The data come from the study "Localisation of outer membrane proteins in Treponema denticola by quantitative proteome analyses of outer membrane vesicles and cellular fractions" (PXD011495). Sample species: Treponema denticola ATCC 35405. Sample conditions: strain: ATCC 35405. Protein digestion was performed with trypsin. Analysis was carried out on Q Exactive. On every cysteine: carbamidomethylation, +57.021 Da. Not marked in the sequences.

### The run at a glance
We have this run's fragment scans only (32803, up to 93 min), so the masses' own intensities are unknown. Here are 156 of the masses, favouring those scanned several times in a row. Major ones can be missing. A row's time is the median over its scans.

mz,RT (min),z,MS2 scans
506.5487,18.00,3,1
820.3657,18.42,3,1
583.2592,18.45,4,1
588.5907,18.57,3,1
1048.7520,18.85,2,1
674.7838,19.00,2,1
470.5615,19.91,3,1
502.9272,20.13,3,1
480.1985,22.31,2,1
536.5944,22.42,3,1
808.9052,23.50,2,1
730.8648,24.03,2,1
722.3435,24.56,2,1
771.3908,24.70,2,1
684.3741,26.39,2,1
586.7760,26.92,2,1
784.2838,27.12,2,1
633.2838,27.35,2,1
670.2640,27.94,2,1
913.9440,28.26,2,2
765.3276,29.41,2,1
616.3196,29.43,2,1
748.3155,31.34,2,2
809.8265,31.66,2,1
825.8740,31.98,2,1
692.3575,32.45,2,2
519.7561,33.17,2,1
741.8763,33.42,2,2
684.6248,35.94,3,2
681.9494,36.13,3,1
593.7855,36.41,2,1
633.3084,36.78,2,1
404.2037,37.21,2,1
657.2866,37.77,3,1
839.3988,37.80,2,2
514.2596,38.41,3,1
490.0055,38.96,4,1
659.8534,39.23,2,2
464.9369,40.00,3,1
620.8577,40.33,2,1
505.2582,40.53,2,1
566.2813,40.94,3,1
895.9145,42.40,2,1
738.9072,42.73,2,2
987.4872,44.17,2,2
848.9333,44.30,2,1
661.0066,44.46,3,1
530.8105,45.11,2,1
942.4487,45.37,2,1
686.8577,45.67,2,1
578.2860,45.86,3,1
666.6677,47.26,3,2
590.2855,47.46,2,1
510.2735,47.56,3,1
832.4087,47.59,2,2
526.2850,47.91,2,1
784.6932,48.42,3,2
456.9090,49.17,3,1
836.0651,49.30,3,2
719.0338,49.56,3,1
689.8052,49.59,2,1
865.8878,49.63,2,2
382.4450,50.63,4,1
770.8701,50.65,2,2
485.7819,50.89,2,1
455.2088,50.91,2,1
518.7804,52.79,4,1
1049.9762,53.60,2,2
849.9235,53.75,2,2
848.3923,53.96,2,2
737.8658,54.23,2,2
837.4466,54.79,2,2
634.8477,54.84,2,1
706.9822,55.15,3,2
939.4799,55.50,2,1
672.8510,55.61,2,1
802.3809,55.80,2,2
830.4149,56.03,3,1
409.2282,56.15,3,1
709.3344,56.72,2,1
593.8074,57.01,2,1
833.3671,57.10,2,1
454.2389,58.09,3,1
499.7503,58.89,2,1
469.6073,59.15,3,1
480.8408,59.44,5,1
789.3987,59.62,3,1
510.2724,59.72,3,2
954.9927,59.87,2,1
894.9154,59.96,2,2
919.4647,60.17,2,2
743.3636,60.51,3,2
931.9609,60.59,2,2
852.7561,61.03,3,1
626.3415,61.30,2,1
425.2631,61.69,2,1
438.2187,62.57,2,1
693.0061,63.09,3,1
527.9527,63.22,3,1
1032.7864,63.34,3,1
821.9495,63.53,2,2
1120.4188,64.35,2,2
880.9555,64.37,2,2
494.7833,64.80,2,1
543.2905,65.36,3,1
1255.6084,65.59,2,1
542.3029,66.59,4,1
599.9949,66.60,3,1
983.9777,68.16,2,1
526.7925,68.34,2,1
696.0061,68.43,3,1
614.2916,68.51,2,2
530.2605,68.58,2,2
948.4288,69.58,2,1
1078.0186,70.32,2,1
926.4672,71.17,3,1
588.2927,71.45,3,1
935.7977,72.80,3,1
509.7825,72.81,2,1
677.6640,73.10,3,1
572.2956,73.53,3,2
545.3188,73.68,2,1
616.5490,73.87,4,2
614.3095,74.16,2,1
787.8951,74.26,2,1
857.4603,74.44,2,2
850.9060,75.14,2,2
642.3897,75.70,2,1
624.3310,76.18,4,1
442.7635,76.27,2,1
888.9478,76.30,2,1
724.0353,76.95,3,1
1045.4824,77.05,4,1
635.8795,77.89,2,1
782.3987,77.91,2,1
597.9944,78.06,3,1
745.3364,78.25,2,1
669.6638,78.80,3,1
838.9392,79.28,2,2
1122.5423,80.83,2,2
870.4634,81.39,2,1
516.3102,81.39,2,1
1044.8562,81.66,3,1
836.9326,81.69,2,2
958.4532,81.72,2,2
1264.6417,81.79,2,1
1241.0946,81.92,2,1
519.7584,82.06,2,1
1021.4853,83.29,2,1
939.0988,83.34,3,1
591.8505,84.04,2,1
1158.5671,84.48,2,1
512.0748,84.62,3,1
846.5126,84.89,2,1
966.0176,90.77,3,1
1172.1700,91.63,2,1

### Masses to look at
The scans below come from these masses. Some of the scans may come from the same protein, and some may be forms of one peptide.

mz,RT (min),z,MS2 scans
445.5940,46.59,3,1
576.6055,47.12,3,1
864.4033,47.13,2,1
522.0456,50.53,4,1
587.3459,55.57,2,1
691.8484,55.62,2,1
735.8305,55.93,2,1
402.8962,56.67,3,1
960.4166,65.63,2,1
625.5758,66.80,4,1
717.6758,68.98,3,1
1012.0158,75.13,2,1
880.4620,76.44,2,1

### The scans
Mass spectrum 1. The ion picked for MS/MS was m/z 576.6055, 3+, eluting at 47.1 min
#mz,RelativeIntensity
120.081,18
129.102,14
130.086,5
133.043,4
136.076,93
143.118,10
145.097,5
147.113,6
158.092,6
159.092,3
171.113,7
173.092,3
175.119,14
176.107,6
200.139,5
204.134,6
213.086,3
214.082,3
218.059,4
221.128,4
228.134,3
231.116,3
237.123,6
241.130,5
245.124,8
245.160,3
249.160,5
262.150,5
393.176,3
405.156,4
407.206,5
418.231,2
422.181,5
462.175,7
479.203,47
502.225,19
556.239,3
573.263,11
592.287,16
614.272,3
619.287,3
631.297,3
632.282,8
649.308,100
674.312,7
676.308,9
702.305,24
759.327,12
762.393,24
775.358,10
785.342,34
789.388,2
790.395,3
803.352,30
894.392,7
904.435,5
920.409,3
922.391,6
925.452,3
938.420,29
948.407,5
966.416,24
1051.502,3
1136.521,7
Peak labels: y1+ at 175.12, y2+ at 262.15, y3+ at 422.18, y4+ at 479.20, y5+ at 592.29, y6+ at 649.31, y7+ at 762.39, y8+ at 925.45, b4+ at 502.23, b5+ at 573.26, b6+ at 702.31, b7+ at 803.35, b8+ at 966.42, b10+ at 1136.52, y1-NH3+ at 158.09, y2-NH3+ at 245.12, y3-NH3+ at 405.16, y4-NH3+ at 462.18, y6-H2O+ at 631.30, y6-NH3+ at 632.28, b2-NH3+ at 241.13, b5-NH3+ at 556.24, b7-H2O+ at 785.34, b7-H2O++ at 393.18, b8-H2O+ at 948.41, a6+ at 674.31, a7+ at 775.36, a8+ at 938.42, int(IG-CO) at 143.12, int(IG) at 171.11, int(GC) at 218.06, int(GLG) at 228.13, immonium C(cam) at 133.04, immonium Y at 136.08
Matches:
1. TREDAETYIGLGCSR (confidence 0.99)

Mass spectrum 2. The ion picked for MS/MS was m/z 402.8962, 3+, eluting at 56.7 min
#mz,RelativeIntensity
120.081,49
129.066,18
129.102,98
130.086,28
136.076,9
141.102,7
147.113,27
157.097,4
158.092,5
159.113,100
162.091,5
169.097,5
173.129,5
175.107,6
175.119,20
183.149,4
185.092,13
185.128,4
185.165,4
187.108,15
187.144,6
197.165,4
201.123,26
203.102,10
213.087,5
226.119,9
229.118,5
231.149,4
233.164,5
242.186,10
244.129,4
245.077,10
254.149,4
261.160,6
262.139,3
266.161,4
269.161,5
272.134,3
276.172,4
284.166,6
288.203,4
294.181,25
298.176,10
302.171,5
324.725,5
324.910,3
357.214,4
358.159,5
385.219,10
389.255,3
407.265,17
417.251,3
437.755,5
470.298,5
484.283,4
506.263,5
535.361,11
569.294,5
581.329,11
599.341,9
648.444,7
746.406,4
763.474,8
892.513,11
Peak labels: y1+ at 147.11, y2+ at 294.18, y3+ at 407.27, y4+ at 535.36, y5+ at 648.44, y5++ at 324.73, y6+ at 763.47, y7+ at 892.51, b2+ at 129.07, y1-H2O+ at 129.10, y1-NH3+ at 130.09, y2-H2O+ at 276.17, y3-H2O+ at 389.26, y7-H2O++ at 437.76, int(DIK) at 357.21, int(EDI) at 358.16, int(DIKL) at 470.30, immonium F at 120.08
Matches:
1. GASVEDIKLFK (confidence 0.99)

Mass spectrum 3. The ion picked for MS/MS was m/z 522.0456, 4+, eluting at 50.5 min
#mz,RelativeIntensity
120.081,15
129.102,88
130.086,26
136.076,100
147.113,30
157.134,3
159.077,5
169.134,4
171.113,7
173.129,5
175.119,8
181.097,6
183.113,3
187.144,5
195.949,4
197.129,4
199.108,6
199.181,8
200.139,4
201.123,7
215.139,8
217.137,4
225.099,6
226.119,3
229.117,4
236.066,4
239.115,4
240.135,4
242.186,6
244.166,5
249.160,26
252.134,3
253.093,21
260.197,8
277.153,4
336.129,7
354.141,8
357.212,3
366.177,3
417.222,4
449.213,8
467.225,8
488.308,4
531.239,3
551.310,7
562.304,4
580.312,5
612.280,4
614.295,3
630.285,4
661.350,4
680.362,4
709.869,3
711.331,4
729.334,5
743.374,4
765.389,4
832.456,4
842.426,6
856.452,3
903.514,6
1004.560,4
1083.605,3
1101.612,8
Peak labels: y1+ at 147.11, y2+ at 260.20, y3++ at 187.14, y4+ at 488.31, y8+ at 903.51, y9+ at 1004.56, y10+ at 1101.61, y10++ at 551.31, b2+ at 277.15, b5+ at 630.29, b6+ at 743.37, b7+ at 856.45, y1-H2O+ at 129.10, y1-NH3+ at 130.09, y2-H2O+ at 242.19, y10-H2O+ at 1083.61, b5-H2O+ at 612.28, a2+ at 249.16, int(AS) at 159.08, int(PT-CO) at 171.11, int(PT-H2O) at 181.10, int(TL-H2O) at 197.13, int(PT) at 199.11, int(ID-CO) at 201.12, int(TL) at 215.14, int(DH-CO) at 225.10, int(ID) at 229.12, int(HT) at 239.12, int(DH) at 253.09, int(DHT-H2O) at 336.13, int(DHT) at 354.14, int(KDI) at 357.21, int(IDH) at 366.18, int(IDHT) at 467.23, immonium Y at 136.08
Matches:
1. YIDHTLLKPTASEKDIIK (confidence 0.99)

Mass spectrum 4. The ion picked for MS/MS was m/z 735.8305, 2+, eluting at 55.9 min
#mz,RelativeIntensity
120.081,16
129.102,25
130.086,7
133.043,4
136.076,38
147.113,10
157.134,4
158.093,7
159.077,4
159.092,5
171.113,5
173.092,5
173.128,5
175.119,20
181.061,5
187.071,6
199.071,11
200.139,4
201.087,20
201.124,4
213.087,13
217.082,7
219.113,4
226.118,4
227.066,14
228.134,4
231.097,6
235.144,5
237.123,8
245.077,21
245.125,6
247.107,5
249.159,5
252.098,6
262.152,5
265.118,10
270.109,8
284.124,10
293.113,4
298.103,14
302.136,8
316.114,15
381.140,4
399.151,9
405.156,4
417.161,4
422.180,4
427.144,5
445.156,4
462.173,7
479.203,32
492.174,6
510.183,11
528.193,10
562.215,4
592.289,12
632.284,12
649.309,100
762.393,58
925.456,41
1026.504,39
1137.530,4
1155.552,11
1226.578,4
Relative to scan 1, the neutral mass is about 257.15 Da lighter. Shared peaks include that scan's y1+, y2+, y3+, y4+, y5+, y6+, y7+ and y8+. Shifted by that mass: that scan's b4+ to 245.08 (b2+ here), b5+ to 316.11 (b3+ here), b6+ to 445.16 (b4+ here).
Peak labels: y1+ at 175.12, y2+ at 262.15, y3+ at 422.18, y4+ at 479.20, y5+ at 592.29, y6+ at 649.31, y7+ at 762.39, y8+ at 925.46, y9+ at 1026.50, y10+ at 1155.55, y11+ at 1226.58, b2+ at 245.08, b3+ at 316.11, b4+ at 445.16, y1-NH3+ at 158.09, y2-NH3+ at 245.13, y3-NH3+ at 405.16, y4-NH3+ at 462.17, y6-NH3+ at 632.28, y10-H2O+ at 1137.53, b2-H2O+ at 227.07, b3-H2O+ at 298.10, b4-H2O+ at 427.14, b5-H2O+ at 528.19, a2+ at 217.08, a4+ at 417.16, int(DA-CO) at 159.08, int(IG) at 171.11, int(AE-CO) at 173.09, int(DA) at 187.07, int(AE) at 201.09, int(ET-H2O) at 213.09, int(GLG) at 228.13, int(ET) at 231.10, int(TY-CO) at 237.12, int(TY-H2O) at 247.11, int(TY) at 265.12, int(AET-H2O) at 284.12, int(AET) at 302.14, immonium C(cam) at 133.04, immonium Y at 136.08
Matches:
1. EDAETYIGLGCSR (confidence 0.99)

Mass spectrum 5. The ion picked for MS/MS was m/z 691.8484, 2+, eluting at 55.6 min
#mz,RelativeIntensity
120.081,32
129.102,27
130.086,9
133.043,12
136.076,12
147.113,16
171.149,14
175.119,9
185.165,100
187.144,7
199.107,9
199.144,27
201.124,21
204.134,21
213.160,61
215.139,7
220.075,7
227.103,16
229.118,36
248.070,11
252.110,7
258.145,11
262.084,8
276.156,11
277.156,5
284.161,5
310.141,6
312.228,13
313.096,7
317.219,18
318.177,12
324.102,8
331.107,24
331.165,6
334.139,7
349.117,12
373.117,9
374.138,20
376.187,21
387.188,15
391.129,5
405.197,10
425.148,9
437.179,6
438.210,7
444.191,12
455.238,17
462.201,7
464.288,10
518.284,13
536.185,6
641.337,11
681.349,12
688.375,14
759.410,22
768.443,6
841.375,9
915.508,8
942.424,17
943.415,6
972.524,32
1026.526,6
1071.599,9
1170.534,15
Peak labels: y1+ at 147.11, y2+ at 276.16, y3+ at 405.20, y4+ at 518.28, y5+ at 681.35, y6+ at 841.38, y7+ at 942.42, y9+ at 1170.53, b2+ at 213.16, b3+ at 312.23, y1-H2O+ at 129.10, y1-NH3+ at 130.09, y2-H2O+ at 258.15, y3-H2O+ at 387.19, a2+ at 185.17, int(ETC-H2O) at 373.12, int(ETC) at 391.13, int(TCY) at 425.15, immonium C(cam) at 133.04, immonium Y at 136.08
Matches:
1. VIVETCYLEEK (confidence 0.99)

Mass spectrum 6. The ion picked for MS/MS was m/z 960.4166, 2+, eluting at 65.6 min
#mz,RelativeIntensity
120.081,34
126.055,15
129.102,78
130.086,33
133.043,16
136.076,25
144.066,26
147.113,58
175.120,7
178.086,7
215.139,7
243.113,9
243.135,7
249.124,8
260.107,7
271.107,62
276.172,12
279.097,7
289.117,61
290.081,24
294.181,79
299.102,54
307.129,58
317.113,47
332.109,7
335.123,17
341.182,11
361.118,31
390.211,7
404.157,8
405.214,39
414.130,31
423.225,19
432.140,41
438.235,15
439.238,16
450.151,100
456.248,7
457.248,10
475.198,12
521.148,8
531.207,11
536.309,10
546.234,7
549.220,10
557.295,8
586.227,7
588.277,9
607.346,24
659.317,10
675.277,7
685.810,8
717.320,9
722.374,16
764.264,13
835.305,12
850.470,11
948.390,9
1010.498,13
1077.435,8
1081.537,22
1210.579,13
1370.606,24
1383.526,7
Peak labels: none made
Matches: no confident match

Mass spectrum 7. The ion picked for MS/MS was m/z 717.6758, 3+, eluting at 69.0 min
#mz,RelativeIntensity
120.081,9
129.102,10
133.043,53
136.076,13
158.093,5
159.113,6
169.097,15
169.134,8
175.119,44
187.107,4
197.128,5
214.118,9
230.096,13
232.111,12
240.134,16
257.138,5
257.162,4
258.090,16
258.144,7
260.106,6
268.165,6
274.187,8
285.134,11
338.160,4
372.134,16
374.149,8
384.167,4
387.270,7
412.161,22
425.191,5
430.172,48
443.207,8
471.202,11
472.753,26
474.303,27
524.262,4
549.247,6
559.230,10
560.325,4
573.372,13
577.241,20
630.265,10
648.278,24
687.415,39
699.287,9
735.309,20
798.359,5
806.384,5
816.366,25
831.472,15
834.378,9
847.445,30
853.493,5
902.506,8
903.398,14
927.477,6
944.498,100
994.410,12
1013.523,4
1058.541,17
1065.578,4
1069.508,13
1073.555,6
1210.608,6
Peak labels: y1+ at 175.12, y2+ at 274.19, y3+ at 387.27, y4+ at 474.30, y5+ at 573.37, y6+ at 687.42, y7+ at 847.45, y8+ at 944.50, y8++ at 472.75, y9+ at 1058.54, b3+ at 430.17, b4+ at 577.24, b5+ at 648.28, b6+ at 735.31, b7+ at 834.38, b8+ at 994.41, y1-NH3+ at 158.09, y2-NH3+ at 257.16, y8-NH3+ at 927.48, b3-H2O+ at 412.16, b4-H2O+ at 559.23, b5-H2O+ at 630.27, b7-H2O+ at 816.37, a4+ at 549.25, a7+ at 806.38, int(SV-CO) at 159.11, int(SV-H2O) at 169.10, int(SV) at 187.11, int(VN) at 214.12, int(PC-CO) at 230.10, int(VC-CO) at 232.11, int(ASV-H2O) at 240.13, int(HF-CO) at 257.14, int(PC) at 258.09, int(ASV) at 258.14, int(VC) at 260.11, int(HF) at 285.13, int(NPC) at 372.13, int(CVN) at 374.15, int(HFAS) at 443.21, int(CVNP) at 471.20, immonium F at 120.08, immonium C(cam) at 133.04, immonium Y at 136.08
Matches:
1. EYHFASVCVNPCNVSLVR (confidence 0.99)

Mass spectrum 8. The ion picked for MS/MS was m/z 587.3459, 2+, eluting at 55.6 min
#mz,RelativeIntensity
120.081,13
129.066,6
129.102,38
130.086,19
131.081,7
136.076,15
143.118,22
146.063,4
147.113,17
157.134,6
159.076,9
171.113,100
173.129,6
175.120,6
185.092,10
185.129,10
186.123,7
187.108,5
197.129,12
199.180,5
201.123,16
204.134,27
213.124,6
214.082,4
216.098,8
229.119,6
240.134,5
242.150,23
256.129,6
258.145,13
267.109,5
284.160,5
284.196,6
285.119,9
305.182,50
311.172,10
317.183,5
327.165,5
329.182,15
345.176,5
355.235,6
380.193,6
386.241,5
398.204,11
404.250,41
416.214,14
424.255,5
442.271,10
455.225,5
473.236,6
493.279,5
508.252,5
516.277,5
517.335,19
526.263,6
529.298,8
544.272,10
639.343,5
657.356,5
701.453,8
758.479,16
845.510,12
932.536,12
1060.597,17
Peak labels: y1+ at 147.11, y2+ at 204.13, y3+ at 305.18, y4+ at 404.25, y5+ at 517.34, y7+ at 701.45, y8+ at 758.48, y9+ at 845.51, y10+ at 932.54, y12+ at 1060.60, b2+ at 171.11, b3+ at 242.15, b4+ at 329.18, b5+ at 416.21, b6+ at 473.24, b8+ at 657.36, y1-H2O+ at 129.10, y1-NH3+ at 130.09, y2-H2O+ at 186.12, y2-NH3+ at 187.11, y4-H2O+ at 386.24, b4-H2O+ at 311.17, b5-H2O+ at 398.20, b6-H2O+ at 455.23, b8-H2O+ at 639.34, a2+ at 143.12, int(GA) at 129.07, int(AS-CO) at 131.08, int(IA-CO) at 157.13, int(AS) at 159.08, int(VT-CO) at 173.13, int(IA) at 185.13, int(VT) at 201.12, int(GAS) at 216.10, int(SGI-H2O) at 240.13, int(SGI) at 258.15, int(AIV) at 284.20, int(SSGI) at 345.18, int(GIAI) at 355.24
Matches:
1. IGASSGIAIVTGK (confidence 0.99)

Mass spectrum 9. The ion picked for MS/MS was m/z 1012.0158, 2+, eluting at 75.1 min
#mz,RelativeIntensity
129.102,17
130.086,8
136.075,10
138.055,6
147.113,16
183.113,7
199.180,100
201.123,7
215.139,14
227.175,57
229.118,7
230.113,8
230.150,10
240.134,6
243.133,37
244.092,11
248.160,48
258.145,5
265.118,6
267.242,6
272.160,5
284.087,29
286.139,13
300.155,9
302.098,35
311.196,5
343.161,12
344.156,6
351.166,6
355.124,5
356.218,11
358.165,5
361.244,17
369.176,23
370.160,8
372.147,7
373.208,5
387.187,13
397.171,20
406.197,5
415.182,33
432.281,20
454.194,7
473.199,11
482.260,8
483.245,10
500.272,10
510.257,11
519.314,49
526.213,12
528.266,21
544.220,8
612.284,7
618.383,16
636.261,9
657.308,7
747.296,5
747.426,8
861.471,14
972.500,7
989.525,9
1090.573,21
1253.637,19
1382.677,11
Peak labels: y1+ at 147.11, y2+ at 248.16, y3+ at 361.24, y4+ at 432.28, y5+ at 519.31, y6+ at 618.38, y7+ at 747.43, y8+ at 861.47, y9+ at 989.53, y10+ at 1090.57, y11+ at 1253.64, y12+ at 1382.68, b2+ at 227.18, b3+ at 356.22, b5+ at 528.27, y1-H2O+ at 129.10, y1-NH3+ at 130.09, y2-H2O+ at 230.15, y9-NH3+ at 972.50, b5-H2O+ at 510.26, a2+ at 199.18, a5+ at 500.27, int(DL-CO) at 201.12, int(IT) at 215.14, int(DL) at 229.12, int(TQ) at 230.11, int(VSA-H2O) at 240.13, int(LE) at 243.13, int(NE) at 244.09, int(VSA) at 258.15, int(YT) at 265.12, int(SAI) at 272.16, int(EGD-H2O) at 284.09, int(GDL) at 286.14, int(LEG) at 300.16, int(EGD) at 302.10, int(NEV) at 343.16, int(TQN) at 344.16, int(SAIT) at 373.21, int(EVSA) at 387.19, int(LEY) at 406.20, int(LEGD) at 415.18, int(TQNE) at 473.20, immonium Y at 136.08
Matches:
1. LLEGDLEYTQNEVSAITK (confidence 0.99)

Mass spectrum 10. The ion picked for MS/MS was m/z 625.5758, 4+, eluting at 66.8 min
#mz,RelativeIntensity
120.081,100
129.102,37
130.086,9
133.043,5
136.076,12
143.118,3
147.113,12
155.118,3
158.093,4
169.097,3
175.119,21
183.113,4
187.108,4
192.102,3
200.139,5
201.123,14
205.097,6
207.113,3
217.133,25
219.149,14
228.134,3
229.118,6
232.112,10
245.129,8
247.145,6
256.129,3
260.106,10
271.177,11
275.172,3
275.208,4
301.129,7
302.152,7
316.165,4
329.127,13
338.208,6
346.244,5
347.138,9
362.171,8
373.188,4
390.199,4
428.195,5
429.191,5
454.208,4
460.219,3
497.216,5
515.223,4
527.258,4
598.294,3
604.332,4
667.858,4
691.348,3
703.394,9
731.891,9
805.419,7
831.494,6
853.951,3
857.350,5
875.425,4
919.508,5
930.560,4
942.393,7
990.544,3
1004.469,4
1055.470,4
Peak labels: y1+ at 147.11, y2+ at 275.21, y3+ at 346.24, y5+ at 604.33, y6+ at 703.39, y7+ at 831.49, y8+ at 930.56, y12++ at 667.86, y14++ at 731.89, y15++ at 805.42, y16++ at 853.95, b2+ at 260.11, b3+ at 347.14, y1-H2O+ at 129.10, y1-NH3+ at 130.09, b3-H2O+ at 329.13, b4-H2O+ at 428.20, a2+ at 232.11, int(SV-H2O) at 169.10, int(IS-H2O) at 183.11, int(SV) at 187.11, int(AK) at 200.14, int(IS) at 201.12, int(FG) at 205.10, int(FP-CO) at 217.13, int(EV) at 229.12, int(FP) at 245.13, int(PFG) at 302.15, int(PFGA) at 373.19, int(CSVI) at 460.22, immonium F at 120.08, immonium C(cam) at 133.04
Matches:
1. VCSVISFPFGASSTEVKVEEAKK (confidence 0.99)
Probably co-isolated: YHQEANGGIFVDIINDDAHDAGK, 4+, precursor 625.54. Ions: y3+ at 275.17, b2+ at 301.13, y4+ at 390.20, b3+ at 429.19, y5+ at 527.26, y6+ at 598.29, b8+ at 857.35, y9+ at 942.39, y10+ at 1055.47

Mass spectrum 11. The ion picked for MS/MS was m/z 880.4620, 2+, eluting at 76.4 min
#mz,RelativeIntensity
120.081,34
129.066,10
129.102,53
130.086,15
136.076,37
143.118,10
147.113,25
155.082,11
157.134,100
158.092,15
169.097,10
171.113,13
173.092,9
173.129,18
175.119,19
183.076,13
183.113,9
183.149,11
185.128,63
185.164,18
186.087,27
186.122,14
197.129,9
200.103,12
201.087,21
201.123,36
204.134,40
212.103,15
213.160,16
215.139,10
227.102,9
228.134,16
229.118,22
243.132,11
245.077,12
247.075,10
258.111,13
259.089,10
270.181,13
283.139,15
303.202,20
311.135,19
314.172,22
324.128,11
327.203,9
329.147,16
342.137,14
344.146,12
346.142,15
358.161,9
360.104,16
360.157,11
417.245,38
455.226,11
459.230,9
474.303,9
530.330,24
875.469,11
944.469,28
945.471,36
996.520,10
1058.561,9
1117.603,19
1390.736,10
Peak labels: y1+ at 147.11, y2+ at 204.13, y3+ at 303.20, y4+ at 417.25, y5+ at 530.33, y8+ at 875.47, y10+ at 1117.60, b2+ at 185.13, b3+ at 314.17, y1-H2O+ at 129.10, y1-NH3+ at 130.09, y2-H2O+ at 186.12, a2+ at 157.13, int(AGA) at 200.10, int(EAG) at 258.11, int(VIN) at 327.20, int(EAGA) at 329.15, int(DMV) at 346.14, int(EID) at 358.16, int(IDM) at 360.16, int(IDMV) at 459.23
Matches:
1. AIEAGAEEIDMVINVGK isolated at M+1 (confidence 0.90)

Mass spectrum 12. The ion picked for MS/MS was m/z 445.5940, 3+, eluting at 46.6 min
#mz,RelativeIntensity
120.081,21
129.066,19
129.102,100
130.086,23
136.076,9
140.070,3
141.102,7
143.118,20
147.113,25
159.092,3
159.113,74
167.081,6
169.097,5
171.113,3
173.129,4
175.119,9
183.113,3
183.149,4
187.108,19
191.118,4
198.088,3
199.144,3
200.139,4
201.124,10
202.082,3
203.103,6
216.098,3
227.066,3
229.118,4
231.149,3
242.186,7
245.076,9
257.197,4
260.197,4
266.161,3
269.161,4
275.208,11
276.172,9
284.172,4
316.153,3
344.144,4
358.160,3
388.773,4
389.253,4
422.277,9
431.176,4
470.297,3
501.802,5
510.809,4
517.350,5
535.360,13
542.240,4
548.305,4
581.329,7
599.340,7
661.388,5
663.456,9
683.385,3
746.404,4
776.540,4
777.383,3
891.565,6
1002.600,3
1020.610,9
Compared with scan 2, this peptide measures about 128.09 Da heavier. The peaks in common include that scan's b2+ and y1+. Moved by the same mass, divided by the ion's charge: that scan's y2+ to 422.28 (y3+ here), y3+ to 535.36 (y4+ here), y4+ to 663.46 (y5+ here), y5+ to 776.54 (y6+ here), y5++ to 388.77 (y6++ here).
Peak labels: y1+ at 147.11, y2+ at 275.21, y3+ at 422.28, y4+ at 535.36, y5+ at 663.46, y6+ at 776.54, y6++ at 388.77, y7+ at 891.57, y8+ at 1020.61, y8++ at 510.81, b2+ at 129.07, b3+ at 216.10, y1-H2O+ at 129.10, y1-NH3+ at 130.09, y2-H2O+ at 257.20, y4-H2O+ at 517.35, y8-H2O+ at 1002.60, y8-H2O++ at 501.80, b3-H2O+ at 198.09, int(SVE) at 316.15, int(VED) at 344.14, int(EDI) at 358.16, int(KLF) at 389.25, int(SVED) at 431.18, int(DIKL) at 470.30, immonium F at 120.08
Matches:
1. GASVEDIKLFKK (confidence 0.99)

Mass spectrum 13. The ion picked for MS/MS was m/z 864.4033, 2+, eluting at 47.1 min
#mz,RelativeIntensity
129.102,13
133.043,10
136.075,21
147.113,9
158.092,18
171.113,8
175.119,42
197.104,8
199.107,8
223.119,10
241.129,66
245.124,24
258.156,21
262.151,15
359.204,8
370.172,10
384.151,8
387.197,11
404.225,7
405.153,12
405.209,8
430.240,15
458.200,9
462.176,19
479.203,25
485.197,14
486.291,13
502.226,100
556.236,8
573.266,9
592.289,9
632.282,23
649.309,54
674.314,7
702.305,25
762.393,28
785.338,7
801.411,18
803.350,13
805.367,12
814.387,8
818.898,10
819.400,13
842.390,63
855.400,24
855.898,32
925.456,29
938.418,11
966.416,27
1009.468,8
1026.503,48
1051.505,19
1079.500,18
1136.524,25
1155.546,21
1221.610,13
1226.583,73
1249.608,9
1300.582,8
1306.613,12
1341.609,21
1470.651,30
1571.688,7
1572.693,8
Same neutral mass as scan 1, in a different charge state and at about the same time. The peaks in common include that scan's b10+, y1+, y2+, y4+, y5+, y6+, y7+ and y8+.
Peak labels: y1+ at 175.12, y2+ at 262.15, y4+ at 479.20, y5+ at 592.29, y6+ at 649.31, y7+ at 762.39, y8+ at 925.46, y9+ at 1026.50, y10+ at 1155.55, y11+ at 1226.58, y12+ at 1341.61, y13+ at 1470.65, b2+ at 258.16, b3+ at 387.20, b4+ at 502.23, b5+ at 573.27, b6+ at 702.31, b7+ at 803.35, b8+ at 966.42, b9+ at 1079.50, b10+ at 1136.52, b11+ at 1249.61, y1-NH3+ at 158.09, y2-NH3+ at 245.12, y3-NH3+ at 405.15, y4-NH3+ at 462.18, y6-NH3+ at 632.28, y9-NH3+ at 1009.47, y14-NH3++ at 805.37, b2-NH3+ at 241.13, b3-NH3+ at 370.17, b4-NH3+ at 485.20, b5-NH3+ at 556.24, b7-H2O+ at 785.34, a3+ at 359.20, a6+ at 674.31, a8+ at 938.42, a9+ at 1051.51, a11+ at 1221.61, parent-H2O++ at 855.40, parent-NH3++ at 855.90, int(IG) at 171.11, immonium C(cam) at 133.04, immonium Y at 136.08
Matches:
1. TREDAETYIGLGCSR (confidence 0.99)

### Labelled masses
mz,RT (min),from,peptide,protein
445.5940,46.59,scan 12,GASVEDIKLFKK,deoC
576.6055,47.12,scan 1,TREDAETYIGLGCSR,deoC
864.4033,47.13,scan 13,TREDAETYIGLGCSR,deoC
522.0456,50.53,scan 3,YIDHTLLKPTASEKDIIK,deoC
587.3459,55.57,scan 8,IGASSGIAIVTGK,deoC
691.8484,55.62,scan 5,VIVETCYLEEK,deoC
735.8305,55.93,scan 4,EDAETYIGLGCSR,deoC
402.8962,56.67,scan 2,GASVEDIKLFK,deoC
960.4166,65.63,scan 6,unassigned,-
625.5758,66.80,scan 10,VCSVISFPFGASSTEVKVEEAKK,deoC
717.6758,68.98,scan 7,EYHFASVCVNPCNVSLVR,deoC
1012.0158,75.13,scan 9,LLEGDLEYTQNEVSAITK,deoC
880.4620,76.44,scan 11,AIEAGAEEIDMVINVGK isolated at M+1,deoC

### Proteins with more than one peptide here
- Scans 1, 2, 3, 4, 5, 7, 8, 9, 10, 11, 12 and 13: 11 peptides of Deoxyribose-phosphate aldolase (deoC, Q73QJ5). These scans cover residues 6-23, 30-47, 57-114, 125-135, 162-173 and 189-216 of its 216 residues.